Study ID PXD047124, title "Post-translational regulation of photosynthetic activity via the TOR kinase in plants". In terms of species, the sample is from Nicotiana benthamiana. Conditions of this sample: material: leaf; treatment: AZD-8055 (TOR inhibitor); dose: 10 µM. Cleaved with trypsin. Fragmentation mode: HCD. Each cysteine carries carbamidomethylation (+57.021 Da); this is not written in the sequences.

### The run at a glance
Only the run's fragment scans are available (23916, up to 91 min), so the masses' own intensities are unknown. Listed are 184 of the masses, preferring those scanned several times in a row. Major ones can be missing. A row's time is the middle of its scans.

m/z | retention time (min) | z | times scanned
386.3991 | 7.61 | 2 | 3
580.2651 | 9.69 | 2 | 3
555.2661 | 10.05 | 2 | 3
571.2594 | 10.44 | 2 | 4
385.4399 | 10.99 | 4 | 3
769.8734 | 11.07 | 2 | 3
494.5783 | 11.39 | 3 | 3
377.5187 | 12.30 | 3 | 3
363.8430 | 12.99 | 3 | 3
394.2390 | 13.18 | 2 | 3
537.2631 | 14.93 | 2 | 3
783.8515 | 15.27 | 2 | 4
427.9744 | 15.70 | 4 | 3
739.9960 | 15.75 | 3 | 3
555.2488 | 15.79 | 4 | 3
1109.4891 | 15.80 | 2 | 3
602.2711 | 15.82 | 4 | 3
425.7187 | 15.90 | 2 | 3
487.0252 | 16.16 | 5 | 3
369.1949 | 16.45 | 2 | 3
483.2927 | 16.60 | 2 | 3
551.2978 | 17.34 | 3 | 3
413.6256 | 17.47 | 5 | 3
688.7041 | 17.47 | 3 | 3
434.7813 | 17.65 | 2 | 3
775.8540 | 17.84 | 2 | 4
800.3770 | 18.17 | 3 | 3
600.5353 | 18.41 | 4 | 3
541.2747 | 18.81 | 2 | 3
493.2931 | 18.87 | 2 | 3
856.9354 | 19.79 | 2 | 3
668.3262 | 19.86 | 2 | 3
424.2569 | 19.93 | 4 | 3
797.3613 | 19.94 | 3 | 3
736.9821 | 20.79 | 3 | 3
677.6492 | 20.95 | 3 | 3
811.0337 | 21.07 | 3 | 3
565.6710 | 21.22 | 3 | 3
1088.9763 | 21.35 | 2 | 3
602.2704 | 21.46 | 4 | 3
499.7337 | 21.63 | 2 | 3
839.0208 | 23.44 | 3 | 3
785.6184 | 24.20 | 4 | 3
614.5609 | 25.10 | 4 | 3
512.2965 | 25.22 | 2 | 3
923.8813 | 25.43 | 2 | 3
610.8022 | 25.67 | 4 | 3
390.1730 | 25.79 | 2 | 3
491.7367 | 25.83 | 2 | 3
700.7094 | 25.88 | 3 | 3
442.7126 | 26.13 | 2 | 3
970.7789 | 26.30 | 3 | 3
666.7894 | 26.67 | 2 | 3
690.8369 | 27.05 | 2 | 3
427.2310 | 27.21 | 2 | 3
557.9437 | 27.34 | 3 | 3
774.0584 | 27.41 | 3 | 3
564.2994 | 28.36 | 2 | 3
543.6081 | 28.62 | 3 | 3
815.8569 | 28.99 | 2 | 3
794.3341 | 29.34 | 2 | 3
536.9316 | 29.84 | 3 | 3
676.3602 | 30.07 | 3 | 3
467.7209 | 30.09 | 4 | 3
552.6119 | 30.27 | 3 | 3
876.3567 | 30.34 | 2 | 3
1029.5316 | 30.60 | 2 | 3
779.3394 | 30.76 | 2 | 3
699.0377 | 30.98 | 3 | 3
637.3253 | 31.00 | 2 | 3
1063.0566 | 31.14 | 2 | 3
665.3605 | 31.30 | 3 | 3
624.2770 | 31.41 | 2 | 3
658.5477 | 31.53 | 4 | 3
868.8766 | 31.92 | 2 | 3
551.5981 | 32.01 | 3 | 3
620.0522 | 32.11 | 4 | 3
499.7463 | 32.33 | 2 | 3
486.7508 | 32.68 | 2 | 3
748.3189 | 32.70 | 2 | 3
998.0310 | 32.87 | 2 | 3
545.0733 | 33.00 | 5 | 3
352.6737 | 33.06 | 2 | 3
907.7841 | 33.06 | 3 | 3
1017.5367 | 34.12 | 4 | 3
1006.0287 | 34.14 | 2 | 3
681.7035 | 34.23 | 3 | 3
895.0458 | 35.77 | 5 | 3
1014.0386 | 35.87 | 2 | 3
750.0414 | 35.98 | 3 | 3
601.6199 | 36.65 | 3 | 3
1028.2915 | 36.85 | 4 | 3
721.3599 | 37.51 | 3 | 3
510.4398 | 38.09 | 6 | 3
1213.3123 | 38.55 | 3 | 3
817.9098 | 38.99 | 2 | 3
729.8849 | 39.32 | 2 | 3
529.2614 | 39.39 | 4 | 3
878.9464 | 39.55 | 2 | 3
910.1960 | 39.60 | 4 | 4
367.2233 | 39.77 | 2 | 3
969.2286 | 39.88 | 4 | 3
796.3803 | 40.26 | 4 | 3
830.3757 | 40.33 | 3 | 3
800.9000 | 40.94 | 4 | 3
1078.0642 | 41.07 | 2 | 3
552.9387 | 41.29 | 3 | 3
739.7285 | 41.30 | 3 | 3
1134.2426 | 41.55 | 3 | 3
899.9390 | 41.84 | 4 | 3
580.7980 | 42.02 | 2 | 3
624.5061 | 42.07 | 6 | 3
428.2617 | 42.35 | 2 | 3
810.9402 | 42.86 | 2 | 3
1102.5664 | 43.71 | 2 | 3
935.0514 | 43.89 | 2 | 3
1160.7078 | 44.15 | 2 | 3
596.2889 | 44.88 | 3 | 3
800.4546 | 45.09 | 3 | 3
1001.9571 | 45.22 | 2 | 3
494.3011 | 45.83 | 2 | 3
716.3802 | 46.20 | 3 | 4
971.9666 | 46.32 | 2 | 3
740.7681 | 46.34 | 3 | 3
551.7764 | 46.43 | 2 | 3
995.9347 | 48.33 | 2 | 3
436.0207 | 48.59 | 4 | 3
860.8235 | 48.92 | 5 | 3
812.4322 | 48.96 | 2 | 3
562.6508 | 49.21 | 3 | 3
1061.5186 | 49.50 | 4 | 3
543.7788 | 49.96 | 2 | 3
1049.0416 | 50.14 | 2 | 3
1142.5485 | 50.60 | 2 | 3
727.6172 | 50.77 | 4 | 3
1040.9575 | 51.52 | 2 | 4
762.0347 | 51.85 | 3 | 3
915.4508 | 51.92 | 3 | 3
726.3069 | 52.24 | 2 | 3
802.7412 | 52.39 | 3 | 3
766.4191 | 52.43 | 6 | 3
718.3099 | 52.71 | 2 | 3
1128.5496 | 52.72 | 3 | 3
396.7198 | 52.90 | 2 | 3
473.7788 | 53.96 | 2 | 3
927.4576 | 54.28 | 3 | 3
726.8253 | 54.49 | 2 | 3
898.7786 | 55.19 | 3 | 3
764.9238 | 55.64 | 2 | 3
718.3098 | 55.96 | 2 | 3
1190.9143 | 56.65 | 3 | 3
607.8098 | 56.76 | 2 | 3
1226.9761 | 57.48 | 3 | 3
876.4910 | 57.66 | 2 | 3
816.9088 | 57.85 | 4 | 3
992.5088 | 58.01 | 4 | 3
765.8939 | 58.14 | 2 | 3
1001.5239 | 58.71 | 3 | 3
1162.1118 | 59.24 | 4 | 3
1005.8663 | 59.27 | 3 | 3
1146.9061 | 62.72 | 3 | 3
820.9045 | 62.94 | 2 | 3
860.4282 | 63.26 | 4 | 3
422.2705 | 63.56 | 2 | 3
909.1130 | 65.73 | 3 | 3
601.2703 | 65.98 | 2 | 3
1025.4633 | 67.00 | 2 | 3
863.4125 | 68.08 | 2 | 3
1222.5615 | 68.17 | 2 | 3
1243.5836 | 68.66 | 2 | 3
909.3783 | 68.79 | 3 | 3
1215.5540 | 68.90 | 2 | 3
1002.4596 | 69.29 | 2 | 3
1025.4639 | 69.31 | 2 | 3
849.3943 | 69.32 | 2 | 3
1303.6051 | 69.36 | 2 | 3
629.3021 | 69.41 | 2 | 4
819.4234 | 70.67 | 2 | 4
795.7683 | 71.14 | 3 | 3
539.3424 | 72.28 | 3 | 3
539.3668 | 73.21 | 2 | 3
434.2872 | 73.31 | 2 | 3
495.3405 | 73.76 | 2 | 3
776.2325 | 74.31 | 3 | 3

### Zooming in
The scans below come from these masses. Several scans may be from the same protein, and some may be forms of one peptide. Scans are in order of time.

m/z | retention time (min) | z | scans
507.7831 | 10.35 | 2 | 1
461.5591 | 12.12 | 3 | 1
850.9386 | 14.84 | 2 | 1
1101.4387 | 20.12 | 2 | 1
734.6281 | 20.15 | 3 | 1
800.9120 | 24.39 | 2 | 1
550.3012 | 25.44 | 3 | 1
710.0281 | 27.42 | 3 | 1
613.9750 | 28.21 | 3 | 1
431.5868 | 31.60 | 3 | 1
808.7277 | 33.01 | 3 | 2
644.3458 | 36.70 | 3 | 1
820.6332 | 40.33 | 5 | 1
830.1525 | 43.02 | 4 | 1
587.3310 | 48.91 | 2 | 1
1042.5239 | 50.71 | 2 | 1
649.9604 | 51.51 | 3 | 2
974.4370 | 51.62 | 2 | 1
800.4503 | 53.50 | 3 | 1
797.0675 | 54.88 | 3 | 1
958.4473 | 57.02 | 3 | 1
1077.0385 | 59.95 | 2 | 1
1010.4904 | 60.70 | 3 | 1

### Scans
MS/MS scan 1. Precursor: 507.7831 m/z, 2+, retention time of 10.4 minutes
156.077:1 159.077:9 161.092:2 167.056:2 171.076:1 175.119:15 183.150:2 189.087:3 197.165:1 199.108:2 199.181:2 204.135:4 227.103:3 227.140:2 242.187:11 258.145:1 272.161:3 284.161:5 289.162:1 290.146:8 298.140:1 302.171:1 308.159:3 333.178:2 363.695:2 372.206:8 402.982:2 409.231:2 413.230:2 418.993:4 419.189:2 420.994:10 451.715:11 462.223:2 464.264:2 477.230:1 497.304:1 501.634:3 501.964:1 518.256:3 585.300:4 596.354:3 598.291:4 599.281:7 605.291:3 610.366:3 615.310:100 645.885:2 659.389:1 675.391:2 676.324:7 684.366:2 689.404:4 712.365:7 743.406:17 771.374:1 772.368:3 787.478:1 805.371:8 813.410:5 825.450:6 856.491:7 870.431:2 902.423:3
Peak labels:
b2: 159.077
y1: 175.119
internal LK: 242.187
b3: 272.161
y2: 290.146
y5++: 308.159
y6-NH3++: 363.695
y6++: 372.206
y3: 419.189
y8++: 464.264
b5: 497.304
y4: 518.256
y5: 615.310
y6: 743.406
y7: 856.491
Candidate: SALKPVEDR - 0.99

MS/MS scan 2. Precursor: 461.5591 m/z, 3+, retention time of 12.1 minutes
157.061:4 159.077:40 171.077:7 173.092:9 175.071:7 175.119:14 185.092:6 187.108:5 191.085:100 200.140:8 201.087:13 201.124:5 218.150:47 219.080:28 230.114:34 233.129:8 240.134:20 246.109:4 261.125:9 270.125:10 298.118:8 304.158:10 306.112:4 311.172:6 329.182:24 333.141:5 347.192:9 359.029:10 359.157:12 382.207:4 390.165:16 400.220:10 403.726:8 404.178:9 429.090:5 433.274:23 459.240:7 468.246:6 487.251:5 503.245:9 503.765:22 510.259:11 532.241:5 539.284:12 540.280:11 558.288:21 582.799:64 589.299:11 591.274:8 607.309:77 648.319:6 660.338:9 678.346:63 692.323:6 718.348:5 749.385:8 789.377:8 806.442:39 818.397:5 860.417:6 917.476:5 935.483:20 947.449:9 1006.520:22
Peak labels:
internal SA: 159.077
internal AE-CO: 173.092
a2: 191.085
y2-H2O: 200.140
internal AE: 201.087
y2-NH3: 201.124
y2: 218.150
b2: 219.080
internal SAA: 230.114
internal PY-CO: 233.129
internal PY: 261.125
y5++: 304.158
b3: 306.112
y3-H2O: 329.182
y3: 347.192
internal SAAE: 359.157
internal PYE: 390.165
internal AAEK: 400.220
y7++: 403.726
y8-H2O++: 459.240
y8++: 468.246
y9++: 503.765
y4: 510.259
y10++: 539.284
y11++: 582.799
y5-H2O: 589.299
y5: 607.309
y12++: 648.319
y6-H2O: 660.338
y6: 678.346
y7: 806.442
y8-H2O: 917.476
y8: 935.483
y9: 1006.520
Candidate: SMSAAEKAPYEAK - 0.99

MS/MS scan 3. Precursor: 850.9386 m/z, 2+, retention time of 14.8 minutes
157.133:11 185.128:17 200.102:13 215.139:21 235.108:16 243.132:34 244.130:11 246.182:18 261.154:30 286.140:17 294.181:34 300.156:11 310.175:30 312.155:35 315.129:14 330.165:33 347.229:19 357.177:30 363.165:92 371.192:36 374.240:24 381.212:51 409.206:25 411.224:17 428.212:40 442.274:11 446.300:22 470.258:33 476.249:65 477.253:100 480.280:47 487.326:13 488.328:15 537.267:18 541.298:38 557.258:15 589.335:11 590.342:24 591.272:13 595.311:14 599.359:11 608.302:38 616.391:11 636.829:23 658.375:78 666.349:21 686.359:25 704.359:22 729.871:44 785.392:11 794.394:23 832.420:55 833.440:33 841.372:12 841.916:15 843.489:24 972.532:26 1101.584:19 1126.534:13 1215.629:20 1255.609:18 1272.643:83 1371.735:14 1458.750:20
Peak labels:
a2: 215.139
b2: 243.132
internal SVG: 244.130
y2: 246.182
b3-H2O: 312.155
b3: 330.165
y3: 347.229
b4-H2O: 411.224
y4: 446.300
y12++: 636.829
y6: 658.375
y13++: 686.359
y14++: 729.871
y15-H2O++: 785.392
y15++: 794.394
b8-NH3: 841.372
y8: 843.489
y9: 972.532
y10: 1101.584
y11: 1215.629
y12-NH3: 1255.609
y12: 1272.643
y13: 1371.735
y14: 1458.750
Candidate: IESVGNEEGKPDVTVK - 0.99

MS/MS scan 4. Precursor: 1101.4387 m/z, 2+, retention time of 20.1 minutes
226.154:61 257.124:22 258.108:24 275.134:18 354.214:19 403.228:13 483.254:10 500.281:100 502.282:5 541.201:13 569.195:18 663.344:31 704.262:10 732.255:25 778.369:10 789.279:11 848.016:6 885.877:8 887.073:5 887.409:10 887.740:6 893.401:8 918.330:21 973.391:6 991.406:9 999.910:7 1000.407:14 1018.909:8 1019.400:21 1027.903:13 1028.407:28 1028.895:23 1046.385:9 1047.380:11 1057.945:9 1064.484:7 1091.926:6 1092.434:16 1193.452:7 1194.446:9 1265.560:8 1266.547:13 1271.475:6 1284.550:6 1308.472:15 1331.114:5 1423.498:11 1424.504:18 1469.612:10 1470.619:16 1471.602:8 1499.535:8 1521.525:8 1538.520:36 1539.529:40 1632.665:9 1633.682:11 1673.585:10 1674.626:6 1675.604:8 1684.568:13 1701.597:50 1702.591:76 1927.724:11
Peak labels:
internal PK: 226.154
y2-H2O: 257.124
y2-NH3: 258.108
y2: 275.134
internal PKQ: 354.214
y3: 403.228
y4-NH3: 483.254
y4: 500.281
a6: 541.201
b6: 569.195
y5: 663.344
a7: 704.262
b7: 732.255
y6: 778.369
b8: 789.279
y7: 893.401
b9: 918.330
y8-NH3: 991.406
y17++: 999.910
y17++ isotope: 1000.407
b18-H2O++: 1018.909
b18-NH3++: 1019.400
b18++: 1027.903
b18++ isotope: 1028.407
b10: 1046.385
b10 isotope: 1047.380
prec-H2O++: 1091.926
prec-NH3++: 1092.434
b11: 1193.452
b11 isotope: 1194.446
y10-H2O: 1265.560
b12: 1308.472
b13: 1423.498
b13 isotope: 1424.504
y12: 1469.612
y12 isotope: 1470.619
b14: 1538.520
b14 isotope: 1539.529
y13: 1632.665
a15: 1673.585
b15-NH3: 1684.568
b15: 1701.597
b15 isotope: 1702.591
Candidate: SDGGDHYGEQFDDDYPKQQ isolated at M+1 - 0.99

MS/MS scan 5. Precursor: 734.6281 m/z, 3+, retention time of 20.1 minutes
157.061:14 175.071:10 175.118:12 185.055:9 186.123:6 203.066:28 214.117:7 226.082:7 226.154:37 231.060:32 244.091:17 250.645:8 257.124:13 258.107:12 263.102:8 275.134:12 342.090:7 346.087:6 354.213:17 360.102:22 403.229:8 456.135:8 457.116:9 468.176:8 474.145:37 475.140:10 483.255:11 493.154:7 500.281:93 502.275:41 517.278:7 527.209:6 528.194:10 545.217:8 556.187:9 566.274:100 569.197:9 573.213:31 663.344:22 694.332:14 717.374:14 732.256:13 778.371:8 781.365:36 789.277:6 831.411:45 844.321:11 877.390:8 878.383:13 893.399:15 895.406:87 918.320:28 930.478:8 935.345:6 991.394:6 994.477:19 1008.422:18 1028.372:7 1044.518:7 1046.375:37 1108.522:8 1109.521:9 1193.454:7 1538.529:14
Peak labels:
a2: 175.071
b2-H2O: 185.055
b2: 203.066
y4++: 250.645
y2-H2O: 257.124
y2-NH3: 258.107
y2: 275.134
internal DDD: 346.087
internal PKQ: 354.213
y3: 403.229
y4-NH3: 483.255
internal FDDD: 493.154
y4: 500.281
internal YPKQ: 517.278
b6: 569.197
y5: 663.344
b7: 732.256
y6: 778.371
b8: 789.277
y7: 893.399
b9: 918.320
y8-NH3: 991.394
y8: 1008.422
b10-H2O: 1028.372
b10: 1046.375
b11: 1193.454
b14: 1538.529
Candidate: SDGGDHYGEQFDDDYPKQQ isolated at M+1 - 0.99

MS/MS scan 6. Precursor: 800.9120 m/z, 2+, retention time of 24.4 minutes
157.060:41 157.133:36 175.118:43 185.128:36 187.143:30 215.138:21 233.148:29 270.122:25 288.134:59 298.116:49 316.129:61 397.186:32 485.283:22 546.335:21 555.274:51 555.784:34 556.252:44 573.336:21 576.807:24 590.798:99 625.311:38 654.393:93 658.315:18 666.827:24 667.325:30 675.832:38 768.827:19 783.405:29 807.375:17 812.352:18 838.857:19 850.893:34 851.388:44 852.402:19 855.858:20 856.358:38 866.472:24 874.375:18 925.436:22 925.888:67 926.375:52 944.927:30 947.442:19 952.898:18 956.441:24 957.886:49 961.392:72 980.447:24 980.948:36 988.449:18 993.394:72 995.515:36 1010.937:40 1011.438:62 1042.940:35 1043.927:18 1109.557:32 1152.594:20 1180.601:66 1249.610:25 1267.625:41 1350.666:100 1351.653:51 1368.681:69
Peak labels:
a2: 157.133
b2: 185.128
y2-H2O: 215.138
y2: 233.148
b10++: 555.274
b11++: 590.798
b12-H2O++: 625.311
b6: 654.393
b13-H2O++: 675.832
b8: 866.472
y9: 947.442
b9: 995.515
b10: 1109.557
a11: 1152.594
b11: 1180.601
b12-H2O: 1249.610
b12: 1267.625
b13-H2O: 1350.666
b13-NH3: 1351.653
b13: 1368.681
Candidate: ALVDRVPDENASTIT - 0.99

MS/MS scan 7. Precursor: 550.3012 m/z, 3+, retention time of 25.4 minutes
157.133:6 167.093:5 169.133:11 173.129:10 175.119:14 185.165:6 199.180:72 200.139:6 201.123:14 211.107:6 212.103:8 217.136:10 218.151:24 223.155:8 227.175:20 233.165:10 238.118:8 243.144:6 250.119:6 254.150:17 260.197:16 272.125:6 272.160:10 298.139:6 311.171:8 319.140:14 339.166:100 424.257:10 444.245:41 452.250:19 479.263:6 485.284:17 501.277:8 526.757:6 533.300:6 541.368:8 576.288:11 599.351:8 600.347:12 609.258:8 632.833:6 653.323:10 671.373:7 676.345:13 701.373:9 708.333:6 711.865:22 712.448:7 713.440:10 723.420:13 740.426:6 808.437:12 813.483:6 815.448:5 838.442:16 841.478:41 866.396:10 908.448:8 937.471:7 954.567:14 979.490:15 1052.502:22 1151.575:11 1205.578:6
Peak labels:
a2: 199.180
y2-H2O: 200.139
y2-NH3: 201.123
y2: 218.151
b2: 227.175
internal IAS-H2O: 254.150
internal IAS: 272.160
internal PEA: 298.139
y4: 444.245
y9++: 526.757
y10++: 576.288
y11++: 632.833
y6: 671.373
y12++: 676.345
y13++: 711.865
y7: 808.437
b8: 841.478
y8: 937.471
y9: 1052.502
y10: 1151.575
Candidate: LIASLVDEHNIPEAK - 0.99

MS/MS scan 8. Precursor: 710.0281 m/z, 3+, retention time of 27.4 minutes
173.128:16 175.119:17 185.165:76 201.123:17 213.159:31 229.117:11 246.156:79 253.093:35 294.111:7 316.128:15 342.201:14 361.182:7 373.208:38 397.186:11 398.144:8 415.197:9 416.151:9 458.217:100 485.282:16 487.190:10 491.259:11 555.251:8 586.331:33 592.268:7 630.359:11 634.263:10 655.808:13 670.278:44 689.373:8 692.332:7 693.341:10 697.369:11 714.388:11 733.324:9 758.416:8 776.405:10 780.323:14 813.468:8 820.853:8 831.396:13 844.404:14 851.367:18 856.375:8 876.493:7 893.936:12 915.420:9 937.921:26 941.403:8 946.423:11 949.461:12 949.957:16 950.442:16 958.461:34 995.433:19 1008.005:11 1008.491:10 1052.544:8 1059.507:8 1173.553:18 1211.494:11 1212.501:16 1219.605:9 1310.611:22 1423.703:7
Peak labels:
a2: 185.165
b2: 213.159
b3: 342.201
y3: 373.208
y11++: 655.808
y7: 831.396
y14++: 844.404
y15++: 893.936
y8: 946.423
y16-H2O++: 949.461
y16-NH3++: 949.957
y16++: 958.461
b9-NH3: 1052.544
y9: 1059.507
y10: 1173.553
y11: 1310.611
y12: 1423.703
Candidate: IVEVTYIHNLDGYTHPEK - 0.99
Probably co-isolated: HDYAFVEFSDPRDADDAR (3+, m/z 709.31): y1 175.119, y2 246.156, b2 253.093, y3 361.182, b4 487.190, b5 634.263, b6 733.324, y8 915.420, b10 1211.494

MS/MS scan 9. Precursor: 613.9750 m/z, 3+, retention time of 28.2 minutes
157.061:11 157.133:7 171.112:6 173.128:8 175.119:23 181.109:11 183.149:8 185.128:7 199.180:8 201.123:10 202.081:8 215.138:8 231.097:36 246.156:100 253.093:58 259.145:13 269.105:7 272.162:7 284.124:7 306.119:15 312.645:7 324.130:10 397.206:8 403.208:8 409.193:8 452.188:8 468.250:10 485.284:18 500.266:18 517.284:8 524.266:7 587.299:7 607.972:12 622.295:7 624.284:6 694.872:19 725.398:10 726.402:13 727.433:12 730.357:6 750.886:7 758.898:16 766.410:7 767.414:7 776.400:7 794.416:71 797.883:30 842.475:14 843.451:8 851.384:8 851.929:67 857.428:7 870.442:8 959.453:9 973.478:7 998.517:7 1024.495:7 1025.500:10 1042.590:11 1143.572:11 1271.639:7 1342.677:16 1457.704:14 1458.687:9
Peak labels:
internal AI-CO: 157.133
internal GL: 171.112
internal LS-CO: 173.128
y1: 175.119
internal AI: 185.128
internal LS: 201.123
y2: 246.156
b2: 253.093
y4++: 259.145
b3-H2O: 306.119
b3: 324.130
b4: 452.188
y4: 517.284
prec-H2O+++: 607.972
b6: 622.295
y13++: 694.872
y14++: 758.898
y15++: 794.416
b15++: 797.883
y16++: 851.929
y8-NH3: 870.442
b10: 1024.495
Candidate: HDAQGLLSMAIADRDAR - 0.99

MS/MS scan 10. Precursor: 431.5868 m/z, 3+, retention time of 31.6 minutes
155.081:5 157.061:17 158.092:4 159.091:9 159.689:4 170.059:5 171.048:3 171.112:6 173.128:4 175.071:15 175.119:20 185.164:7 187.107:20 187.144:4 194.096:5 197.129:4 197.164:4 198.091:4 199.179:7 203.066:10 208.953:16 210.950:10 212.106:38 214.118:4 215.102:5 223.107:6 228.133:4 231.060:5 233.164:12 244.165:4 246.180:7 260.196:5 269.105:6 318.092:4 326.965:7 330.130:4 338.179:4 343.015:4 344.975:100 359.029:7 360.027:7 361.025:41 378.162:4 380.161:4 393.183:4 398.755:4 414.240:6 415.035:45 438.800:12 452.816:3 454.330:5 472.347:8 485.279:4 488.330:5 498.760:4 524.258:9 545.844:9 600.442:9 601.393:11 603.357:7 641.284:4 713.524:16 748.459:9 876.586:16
Peak labels:
a2: 175.071
b2: 203.066
y2: 246.180
b3: 318.092
y7++: 438.800
y4: 472.347
y8++: 488.330
y9++: 545.844
y5: 600.442
y10++: 603.357
y6: 713.524
y7: 876.586
Candidate: SDDVYLKLLVK - 0.50; else SDDVYLKLIVK - 0.50

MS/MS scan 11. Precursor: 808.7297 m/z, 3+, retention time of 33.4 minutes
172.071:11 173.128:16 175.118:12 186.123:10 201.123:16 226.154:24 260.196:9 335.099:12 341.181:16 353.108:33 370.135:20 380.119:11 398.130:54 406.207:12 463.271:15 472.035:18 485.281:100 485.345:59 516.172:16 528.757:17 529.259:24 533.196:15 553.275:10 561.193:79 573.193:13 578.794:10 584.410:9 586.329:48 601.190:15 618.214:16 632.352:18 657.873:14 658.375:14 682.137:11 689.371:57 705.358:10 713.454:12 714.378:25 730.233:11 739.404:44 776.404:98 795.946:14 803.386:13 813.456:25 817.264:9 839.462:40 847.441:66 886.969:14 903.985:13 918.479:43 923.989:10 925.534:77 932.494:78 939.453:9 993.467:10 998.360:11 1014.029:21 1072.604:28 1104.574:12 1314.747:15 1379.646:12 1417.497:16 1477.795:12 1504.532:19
Peak labels:
internal GN: 172.071
internal SI-CO: 173.128
internal GK: 186.123
internal SI: 201.123
internal PK: 226.154
y2: 260.196
a4: 370.135
b4-H2O: 380.119
b4: 398.130
internal YGGK: 406.207
y8++: 463.271
y4: 485.345
a5: 533.196
b5: 561.193
y5: 584.410
b6-NH3: 601.190
b6: 618.214
y12++: 657.873
y12++ isotope: 658.375
y6: 713.454
b7-NH3: 730.233
y13++: 739.404
y14++: 795.946
b8-NH3: 817.264
y15++: 839.462
y16++: 903.985
y17-NH3++: 923.989
y8: 925.534
y17++: 932.494
y18++: 1014.029
y9: 1072.604
y12: 1314.747
y13: 1477.795
Candidate: [-17.0265]-QDGNYGESIYGGKFPDEVPKLK - 0.99

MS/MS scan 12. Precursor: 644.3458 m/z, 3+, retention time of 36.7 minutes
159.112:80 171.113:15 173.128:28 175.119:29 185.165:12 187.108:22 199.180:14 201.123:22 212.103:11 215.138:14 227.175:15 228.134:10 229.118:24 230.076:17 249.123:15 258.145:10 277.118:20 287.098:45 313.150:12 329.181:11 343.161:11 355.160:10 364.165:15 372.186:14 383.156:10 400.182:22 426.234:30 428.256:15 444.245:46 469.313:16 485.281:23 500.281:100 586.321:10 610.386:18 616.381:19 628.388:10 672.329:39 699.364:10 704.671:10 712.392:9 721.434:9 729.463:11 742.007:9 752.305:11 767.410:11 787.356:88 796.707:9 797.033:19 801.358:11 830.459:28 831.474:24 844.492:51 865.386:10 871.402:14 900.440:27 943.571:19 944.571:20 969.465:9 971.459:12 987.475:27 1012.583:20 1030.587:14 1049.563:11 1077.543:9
Peak labels:
y1: 175.119
b4: 469.313
y4: 500.281
b5: 616.381
y6: 672.329
b6: 729.463
y7: 787.356
b7: 844.492
y8: 900.440
y9-H2O: 969.465
y9: 987.475
b9-H2O: 1012.583
b9: 1030.587
Candidate: KQLVFLDVSIDGDPVER isolated at M+1 - 0.99

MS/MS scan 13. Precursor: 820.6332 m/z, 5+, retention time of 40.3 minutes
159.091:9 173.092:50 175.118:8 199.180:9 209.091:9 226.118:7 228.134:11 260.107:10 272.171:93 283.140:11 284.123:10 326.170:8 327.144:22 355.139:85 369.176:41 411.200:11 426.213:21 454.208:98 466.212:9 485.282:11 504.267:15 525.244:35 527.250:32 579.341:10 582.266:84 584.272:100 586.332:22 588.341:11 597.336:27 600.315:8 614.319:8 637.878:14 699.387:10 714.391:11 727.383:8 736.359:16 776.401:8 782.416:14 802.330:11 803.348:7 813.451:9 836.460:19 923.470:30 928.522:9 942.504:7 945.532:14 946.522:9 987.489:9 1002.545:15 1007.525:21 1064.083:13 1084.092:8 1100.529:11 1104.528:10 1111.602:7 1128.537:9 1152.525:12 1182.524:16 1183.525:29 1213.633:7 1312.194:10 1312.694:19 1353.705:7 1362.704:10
Peak labels:
y1: 175.118
y2: 272.171
internal PQG: 283.140
internal PLD: 326.170
internal PGVD: 369.176
internal PQGQ: 411.200
y9++: 504.267
b11-H2O++: 579.341
b11++: 588.341
y5: 597.336
b12++: 637.878
y7: 782.416
y9: 1007.525
b19++: 1084.092
b23++: 1312.194
b23++ isotope: 1312.694
b24-H2O++: 1353.705
b24++: 1362.704
Candidate: LHTKPSISPTLVLSNMYQRPDMITPGVDPQGQPLDPR - 0.90

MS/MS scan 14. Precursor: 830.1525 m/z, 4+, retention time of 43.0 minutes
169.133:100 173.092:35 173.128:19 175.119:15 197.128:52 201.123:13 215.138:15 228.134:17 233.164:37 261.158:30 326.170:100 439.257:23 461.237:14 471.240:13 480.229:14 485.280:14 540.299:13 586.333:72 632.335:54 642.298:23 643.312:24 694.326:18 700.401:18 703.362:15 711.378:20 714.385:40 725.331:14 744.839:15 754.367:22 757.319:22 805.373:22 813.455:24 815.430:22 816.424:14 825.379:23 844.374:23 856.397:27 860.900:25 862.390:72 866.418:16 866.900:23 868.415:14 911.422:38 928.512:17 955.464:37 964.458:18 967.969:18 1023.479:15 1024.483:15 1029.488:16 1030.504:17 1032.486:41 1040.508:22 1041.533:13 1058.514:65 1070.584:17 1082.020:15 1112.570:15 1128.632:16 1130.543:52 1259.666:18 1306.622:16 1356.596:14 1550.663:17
Peak labels: none
Candidate: no peptide assigned

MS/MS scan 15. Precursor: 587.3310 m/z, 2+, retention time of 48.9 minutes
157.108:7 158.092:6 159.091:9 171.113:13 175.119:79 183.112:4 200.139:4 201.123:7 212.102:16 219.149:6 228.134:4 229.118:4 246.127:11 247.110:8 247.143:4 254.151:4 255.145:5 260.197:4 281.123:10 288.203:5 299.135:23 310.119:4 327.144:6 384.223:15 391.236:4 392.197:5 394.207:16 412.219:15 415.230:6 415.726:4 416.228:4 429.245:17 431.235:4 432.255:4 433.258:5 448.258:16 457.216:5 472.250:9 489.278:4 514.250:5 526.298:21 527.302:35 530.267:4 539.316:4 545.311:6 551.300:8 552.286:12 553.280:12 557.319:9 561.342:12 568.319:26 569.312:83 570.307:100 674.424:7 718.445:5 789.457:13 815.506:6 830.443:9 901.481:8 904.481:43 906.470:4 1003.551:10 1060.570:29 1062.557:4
Peak labels:
b2: 171.113
y2: 260.197
y3: 391.236
y4-NH3: 431.235
y4: 448.258
y5: 561.342
y6: 674.424
y7: 789.457
y8: 904.481
y9: 1003.551
y10: 1060.570
Candidate: LGVDDLLGMLK - 0.99

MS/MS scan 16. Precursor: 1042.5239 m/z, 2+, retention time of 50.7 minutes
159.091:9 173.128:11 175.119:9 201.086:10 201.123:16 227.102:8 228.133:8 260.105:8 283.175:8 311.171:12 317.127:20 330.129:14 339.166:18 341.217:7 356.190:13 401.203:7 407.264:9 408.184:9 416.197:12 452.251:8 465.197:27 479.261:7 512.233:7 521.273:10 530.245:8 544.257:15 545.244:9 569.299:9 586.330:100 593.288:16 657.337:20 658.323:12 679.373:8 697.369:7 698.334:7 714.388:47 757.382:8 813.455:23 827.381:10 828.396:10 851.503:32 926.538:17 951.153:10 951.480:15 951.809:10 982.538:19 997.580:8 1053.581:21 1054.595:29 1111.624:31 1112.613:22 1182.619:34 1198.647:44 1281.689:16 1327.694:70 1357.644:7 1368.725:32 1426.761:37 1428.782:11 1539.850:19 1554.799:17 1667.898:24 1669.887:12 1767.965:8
Peak labels:
imm(W): 159.091
a2: 173.128
b2: 201.123
internal AEE: 330.129
b4: 401.203
y3: 407.264
b5-H2O: 512.233
b5: 530.245
y7: 851.503
y8: 982.538
y9: 1053.581
y10: 1182.619
y11: 1281.689
y12: 1368.725
y13: 1554.799
Candidate: TVAEEWSVEAMPTFVFLK - 0.99

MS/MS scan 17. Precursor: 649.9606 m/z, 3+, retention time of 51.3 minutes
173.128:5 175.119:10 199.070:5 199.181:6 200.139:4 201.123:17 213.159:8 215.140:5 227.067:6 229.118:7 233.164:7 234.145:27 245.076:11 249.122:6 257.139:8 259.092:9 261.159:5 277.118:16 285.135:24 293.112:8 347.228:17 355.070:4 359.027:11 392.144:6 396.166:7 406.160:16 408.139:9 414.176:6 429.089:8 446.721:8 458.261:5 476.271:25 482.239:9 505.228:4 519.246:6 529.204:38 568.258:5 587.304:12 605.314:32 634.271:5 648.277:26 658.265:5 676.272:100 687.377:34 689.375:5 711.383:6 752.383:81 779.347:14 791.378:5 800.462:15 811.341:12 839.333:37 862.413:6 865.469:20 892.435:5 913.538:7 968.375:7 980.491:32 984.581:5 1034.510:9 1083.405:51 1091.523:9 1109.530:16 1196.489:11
Peak labels:
internal LS-CO: 173.128
internal LS: 201.123
internal ED-H2O: 227.067
internal DL: 229.118
internal LF-CO: 233.164
y2: 234.145
internal ED: 245.076
internal FE-CO: 249.122
a2: 257.139
internal EE: 259.092
internal LF: 261.159
internal FE: 277.118
b2: 285.135
internal YE: 293.112
y3: 347.228
internal FED: 392.144
b3-H2O: 396.166
internal FEE: 406.160
internal YED: 408.139
b3: 414.176
y4-H2O: 458.261
y4: 476.271
y8-NH3++: 482.239
internal EDLF: 505.228
internal LFEE: 519.246
b4: 529.204
y5-H2O: 587.304
y5: 605.314
a5: 648.277
b5-H2O: 658.265
b5: 676.272
y6: 752.383
a6: 811.341
b6: 839.333
y7: 865.469
b7: 968.375
y8: 980.491
b8: 1083.405
y9-H2O: 1091.523
y9: 1109.530
b9: 1196.489
Candidate: HFEDFYEDLFEELSK - 0.65; else HFEDFYEDIFEELSK - 0.30

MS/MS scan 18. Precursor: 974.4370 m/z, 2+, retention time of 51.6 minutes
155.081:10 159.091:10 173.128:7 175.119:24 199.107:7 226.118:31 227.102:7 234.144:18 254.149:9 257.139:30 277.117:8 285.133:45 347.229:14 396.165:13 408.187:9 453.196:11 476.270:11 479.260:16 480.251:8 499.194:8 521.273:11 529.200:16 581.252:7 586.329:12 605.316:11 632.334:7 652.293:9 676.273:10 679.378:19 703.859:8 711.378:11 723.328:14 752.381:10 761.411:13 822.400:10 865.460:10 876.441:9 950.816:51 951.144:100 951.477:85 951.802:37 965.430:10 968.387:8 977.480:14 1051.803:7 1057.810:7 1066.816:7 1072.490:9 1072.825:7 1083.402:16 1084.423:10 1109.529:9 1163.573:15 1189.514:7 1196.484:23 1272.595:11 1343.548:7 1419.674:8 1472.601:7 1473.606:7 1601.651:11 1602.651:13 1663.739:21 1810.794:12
Peak labels:
y2: 234.144
a2: 257.139
b2: 285.133
y3: 347.229
b3-H2O: 396.165
y4: 476.270
b4: 529.200
y5: 605.316
b5: 676.273
y6: 752.381
y7: 865.460
prec-H2O++: 965.430
b7: 968.387
b8: 1083.402
y9: 1109.529
b9: 1196.484
y10: 1272.595
b10: 1343.548
y11: 1419.674
b11: 1472.601
b11 isotope: 1473.606
b12: 1601.651
b12 isotope: 1602.651
y13: 1663.739
y14: 1810.794
Candidate: HFEDFYEDLFEELSK - 0.65; else HFEDFYEDIFEELSK - 0.30

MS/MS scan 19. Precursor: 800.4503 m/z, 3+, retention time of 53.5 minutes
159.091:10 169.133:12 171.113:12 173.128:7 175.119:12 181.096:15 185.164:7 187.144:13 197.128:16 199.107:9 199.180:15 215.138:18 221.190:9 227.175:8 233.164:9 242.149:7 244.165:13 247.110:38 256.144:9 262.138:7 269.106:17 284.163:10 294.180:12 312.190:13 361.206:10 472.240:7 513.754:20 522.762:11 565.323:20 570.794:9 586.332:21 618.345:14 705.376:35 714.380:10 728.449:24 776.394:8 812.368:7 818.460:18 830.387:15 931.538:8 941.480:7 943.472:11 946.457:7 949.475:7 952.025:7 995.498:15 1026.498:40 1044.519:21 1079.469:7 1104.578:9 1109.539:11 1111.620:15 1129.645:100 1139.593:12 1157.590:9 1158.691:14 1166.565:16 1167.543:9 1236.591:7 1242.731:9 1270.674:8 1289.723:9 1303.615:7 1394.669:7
Peak labels:
internal PT-CO: 171.113
internal PT-H2O: 181.096
a2: 187.144
b2-H2O: 197.128
internal PT: 199.107
internal LL-CO: 199.180
b2: 215.138
internal LL: 227.175
a3: 244.165
y2: 262.138
internal LPT-H2O: 294.180
internal LPT: 312.190
y3: 361.206
y11++: 565.323
y6: 618.345
y7: 705.376
b10-H2O: 812.368
y8: 818.460
b10: 830.387
y9: 931.538
b11: 943.472
b12-H2O: 1026.498
b12: 1044.519
y11-H2O: 1111.620
y11: 1129.645
b13-H2O: 1139.593
b13: 1157.590
y12: 1242.731
b14: 1270.674
Candidate: LTGAGGGGCVLTLLPTLLSGTVVDK - 0.90

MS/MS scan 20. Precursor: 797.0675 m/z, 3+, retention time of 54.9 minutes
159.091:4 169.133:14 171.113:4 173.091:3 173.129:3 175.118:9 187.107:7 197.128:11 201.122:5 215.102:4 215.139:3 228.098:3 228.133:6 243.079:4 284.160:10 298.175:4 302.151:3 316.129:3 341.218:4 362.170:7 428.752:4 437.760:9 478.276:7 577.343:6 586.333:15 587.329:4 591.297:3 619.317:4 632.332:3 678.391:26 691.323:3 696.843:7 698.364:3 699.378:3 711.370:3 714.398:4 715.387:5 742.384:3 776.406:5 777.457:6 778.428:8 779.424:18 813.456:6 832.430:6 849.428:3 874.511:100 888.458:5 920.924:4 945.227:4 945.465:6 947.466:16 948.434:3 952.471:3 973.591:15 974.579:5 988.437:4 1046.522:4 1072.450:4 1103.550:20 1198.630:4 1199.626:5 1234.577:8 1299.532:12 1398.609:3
Peak labels:
internal VP-CO: 169.133
b2: 171.113
internal TV-CO: 173.129
y1: 175.118
internal VP: 197.128
internal TV: 201.122
internal PVT: 298.175
b3: 302.151
y8-H2O++: 428.752
y8++: 437.760
y4: 478.276
y5: 577.343
y6: 678.391
y14-NH3++: 715.387
y7: 777.457
y15-H2O++: 779.424
y8: 874.511
y9: 973.591
b9: 1072.450
b12-H2O: 1299.532
b13-H2O: 1398.609
Candidate: LGMMSFFEESGTVVPVTVVGFR - 0.90

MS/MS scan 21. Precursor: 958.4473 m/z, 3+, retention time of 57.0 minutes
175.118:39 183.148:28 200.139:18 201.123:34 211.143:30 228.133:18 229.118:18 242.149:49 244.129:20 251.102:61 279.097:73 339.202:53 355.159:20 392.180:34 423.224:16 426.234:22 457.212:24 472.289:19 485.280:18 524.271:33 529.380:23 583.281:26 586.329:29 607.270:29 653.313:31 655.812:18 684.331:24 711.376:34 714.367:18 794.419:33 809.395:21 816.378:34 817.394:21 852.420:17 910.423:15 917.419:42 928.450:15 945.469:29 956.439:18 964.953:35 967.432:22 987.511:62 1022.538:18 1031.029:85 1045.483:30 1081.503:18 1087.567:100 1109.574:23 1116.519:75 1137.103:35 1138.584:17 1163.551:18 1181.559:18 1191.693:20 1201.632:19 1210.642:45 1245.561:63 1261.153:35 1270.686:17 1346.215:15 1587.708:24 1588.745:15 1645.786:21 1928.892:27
Peak labels:
a2: 251.102
b2: 279.097
internal PLQ: 339.202
b3: 392.180
y3: 423.224
internal LQSP: 426.234
internal PLMD: 457.212
y4: 524.271
b5: 607.270
y5: 653.313
y6: 816.378
y7: 917.419
b8-NH3: 928.450
b8: 945.469
y16-NH3++: 956.439
y16++: 964.953
y8: 1045.483
y9: 1116.519
b10-NH3: 1138.584
y10: 1245.561
y13: 1587.708
y16: 1928.892
Candidate: DYLQSPLQPLMDNLEAQTYETFEK - 0.90

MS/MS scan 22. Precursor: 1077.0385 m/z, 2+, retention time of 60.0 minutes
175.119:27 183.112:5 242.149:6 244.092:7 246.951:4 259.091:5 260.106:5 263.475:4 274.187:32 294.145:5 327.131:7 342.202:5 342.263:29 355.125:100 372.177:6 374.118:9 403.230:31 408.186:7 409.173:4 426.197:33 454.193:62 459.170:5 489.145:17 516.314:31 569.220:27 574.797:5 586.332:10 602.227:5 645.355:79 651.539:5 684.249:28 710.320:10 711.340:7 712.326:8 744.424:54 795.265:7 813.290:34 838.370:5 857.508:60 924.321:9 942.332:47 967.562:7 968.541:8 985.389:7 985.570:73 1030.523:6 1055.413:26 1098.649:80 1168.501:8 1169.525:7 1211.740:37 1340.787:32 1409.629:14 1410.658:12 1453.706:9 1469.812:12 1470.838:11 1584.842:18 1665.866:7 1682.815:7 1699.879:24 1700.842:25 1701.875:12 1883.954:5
Peak labels:
y1: 175.119
internal LQ: 242.149
internal DQ: 244.092
internal EE: 259.091
y2: 274.187
a3: 327.131
internal LVE: 342.202
b3: 355.125
internal EEL: 372.177
internal DEE: 374.118
y3: 403.230
a4: 426.197
b4: 454.193
internal VDDE: 459.170
internal DDEE: 489.145
y4: 516.314
b5: 569.220
y5: 645.355
b6: 684.249
y6: 744.424
b7: 813.290
y7: 857.508
b8-H2O: 924.321
b8: 942.332
y8-H2O: 967.562
y8-NH3: 968.541
y8: 985.570
b9: 1055.413
y9: 1098.649
b10: 1168.501
y10: 1211.740
y11: 1340.787
y12: 1469.812
y13: 1584.842
y14: 1699.879
Candidate: [-17.0265]-QDQVDDEELLQLVELEVR - 0.99

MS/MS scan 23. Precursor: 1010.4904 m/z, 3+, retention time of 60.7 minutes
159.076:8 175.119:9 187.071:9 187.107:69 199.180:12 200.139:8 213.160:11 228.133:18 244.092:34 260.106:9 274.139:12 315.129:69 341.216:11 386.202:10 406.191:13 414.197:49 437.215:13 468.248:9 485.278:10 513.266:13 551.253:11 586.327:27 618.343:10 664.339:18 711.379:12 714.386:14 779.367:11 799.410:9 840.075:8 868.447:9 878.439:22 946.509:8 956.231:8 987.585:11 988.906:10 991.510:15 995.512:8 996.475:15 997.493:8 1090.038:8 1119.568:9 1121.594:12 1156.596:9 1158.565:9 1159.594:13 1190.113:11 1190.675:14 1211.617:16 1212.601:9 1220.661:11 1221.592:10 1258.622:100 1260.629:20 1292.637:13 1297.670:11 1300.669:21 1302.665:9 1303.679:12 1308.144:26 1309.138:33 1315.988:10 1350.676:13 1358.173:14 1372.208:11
Peak labels:
a2: 159.076
b2: 187.071
y2-NH3: 187.107
internal LV: 213.160
internal GAV: 228.133
b3: 244.092
b4: 315.129
internal QLV: 341.216
a5: 386.202
y4: 406.191
b5: 414.197
b6: 513.266
y6: 618.343
y24++: 1308.144
y12: 1350.676
Candidate: DAGAVVPTSYEAFEGAIKEAFEQLVSDGK isolated at M+1 - 0.90

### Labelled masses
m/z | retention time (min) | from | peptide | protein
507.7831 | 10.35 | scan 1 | SALKPVEDR | High mobility group B protein 1 (A0A1U7WEY4)
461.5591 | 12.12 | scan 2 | SMSAAEKAPYEAK | High mobility group B protein 1 (A0A1U7WEY4)
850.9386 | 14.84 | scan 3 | IESVGNEEGKPDVTVK | peptidylprolyl isomerase (A0A1S4AKN4)
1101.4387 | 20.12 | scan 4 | SDGGDHYGEQFDDDYPKQQ isolated at M+1 | Splicing factor U2af small subunit B-like (A0A1U7VEM4)
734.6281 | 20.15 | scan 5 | SDGGDHYGEQFDDDYPKQQ isolated at M+1 | Splicing factor U2af small subunit B-like (A0A1U7VEM4)
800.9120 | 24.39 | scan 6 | ALVDRVPDENASTIT | Protein arginine N-methyltransferase (A0A1U7X981)
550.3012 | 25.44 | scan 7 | LIASLVDEHNIPEAK | Mevalonate kinase (S5NWP1)
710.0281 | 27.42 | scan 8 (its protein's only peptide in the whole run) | IVEVTYIHNLDGYTHPEK | EAS3 (rests on one peptide)
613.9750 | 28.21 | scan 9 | HDAQGLLSMAIADRDAR | peptidylprolyl isomerase (A0A1S4AKN4)
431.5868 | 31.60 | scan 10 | SDDVYLKLLVK (I or L uncertain) | 60S ribosomal protein L18-2-like (A0A1U7W267)
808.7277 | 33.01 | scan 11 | [-17.0265]-QDGNYGESIYGGKFPDEVPKLK | peptidylprolyl isomerase (A0A1S4AKN4)
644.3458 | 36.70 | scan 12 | KQLVFLDVSIDGDPVER isolated at M+1 | peptidylprolyl isomerase (A0A1S4AKN4)
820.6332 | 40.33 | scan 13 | LHTKPSISPTLVLSNMYQRPDMITPGVDPQGQPLDPR | Splicing factor U2af small subunit B-like (A0A1U7VEM4)
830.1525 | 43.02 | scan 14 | no label | -
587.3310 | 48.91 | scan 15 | LGVDDLLGMLK | Sister chromatid cohesion protein PDS5 homolog B isoform X1 (A0A1U7WZM7)
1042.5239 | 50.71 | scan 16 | TVAEEWSVEAMPTFVFLK | Thioredoxin H-type 1 (A0A1U7VFE4)
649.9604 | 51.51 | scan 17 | HFEDFYEDLFEELSK (I or L uncertain) | Splicing factor U2af small subunit B-like (A0A1U7VEM4)
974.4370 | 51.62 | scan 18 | HFEDFYEDLFEELSK (I or L uncertain) | Splicing factor U2af small subunit B-like (A0A1U7VEM4)
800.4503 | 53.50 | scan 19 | LTGAGGGGCVLTLLPTLLSGTVVDK | Mevalonate kinase (S5NWP1)
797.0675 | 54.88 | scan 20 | LGMMSFFEESGTVVPVTVVGFR | RPL3
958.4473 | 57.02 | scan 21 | DYLQSPLQPLMDNLEAQTYETFEK | Protein arginine N-methyltransferase (A0A1U7X981)
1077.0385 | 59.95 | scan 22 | [-17.0265]-QDQVDDEELLQLVELEVR | TUFA
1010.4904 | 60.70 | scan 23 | DAGAVVPTSYEAFEGAIKEAFEQLVSDGK isolated at M+1 | ATP citrate synthase (A0A1U7XHS1)

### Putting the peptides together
- Scans 1 and 2: 2 peptides of High mobility group B protein 1 (LOC104223459, A0A1U7WEY4, Nicotiana sylvestris). These scans cover residues 16-24 and 94-106 of its 173 residues.
- Scans 3, 9, 11 and 12: 4 peptides of peptidylprolyl isomerase (LOC107798663, A0A1S4AKN4, Nicotiana tabacum). These scans cover residues 5-21, 80-118 and 152-167 of its 802 residues.
- Scans 4, 5, 13, 17 and 18: 3 peptides of Splicing factor U2af small subunit B-like (LOC104212648, A0A1U7VEM4, Nicotiana sylvestris). These scans cover residues 36-72, 77-91 and 329-347 of its 347 residues.
- Scans 6 and 21: 2 peptides of Protein arginine N-methyltransferase (LOC104235380, A0A1U7X981, Nicotiana sylvestris). These scans cover residues 326-349 and 364-378 of its 656 residues.
- Scans 7 and 19: 2 peptides of Mevalonate kinase (LOC104220250, S5NWP1, Nicotiana sylvestris). These scans cover residues 91-105 and 331-355 of its 385 residues.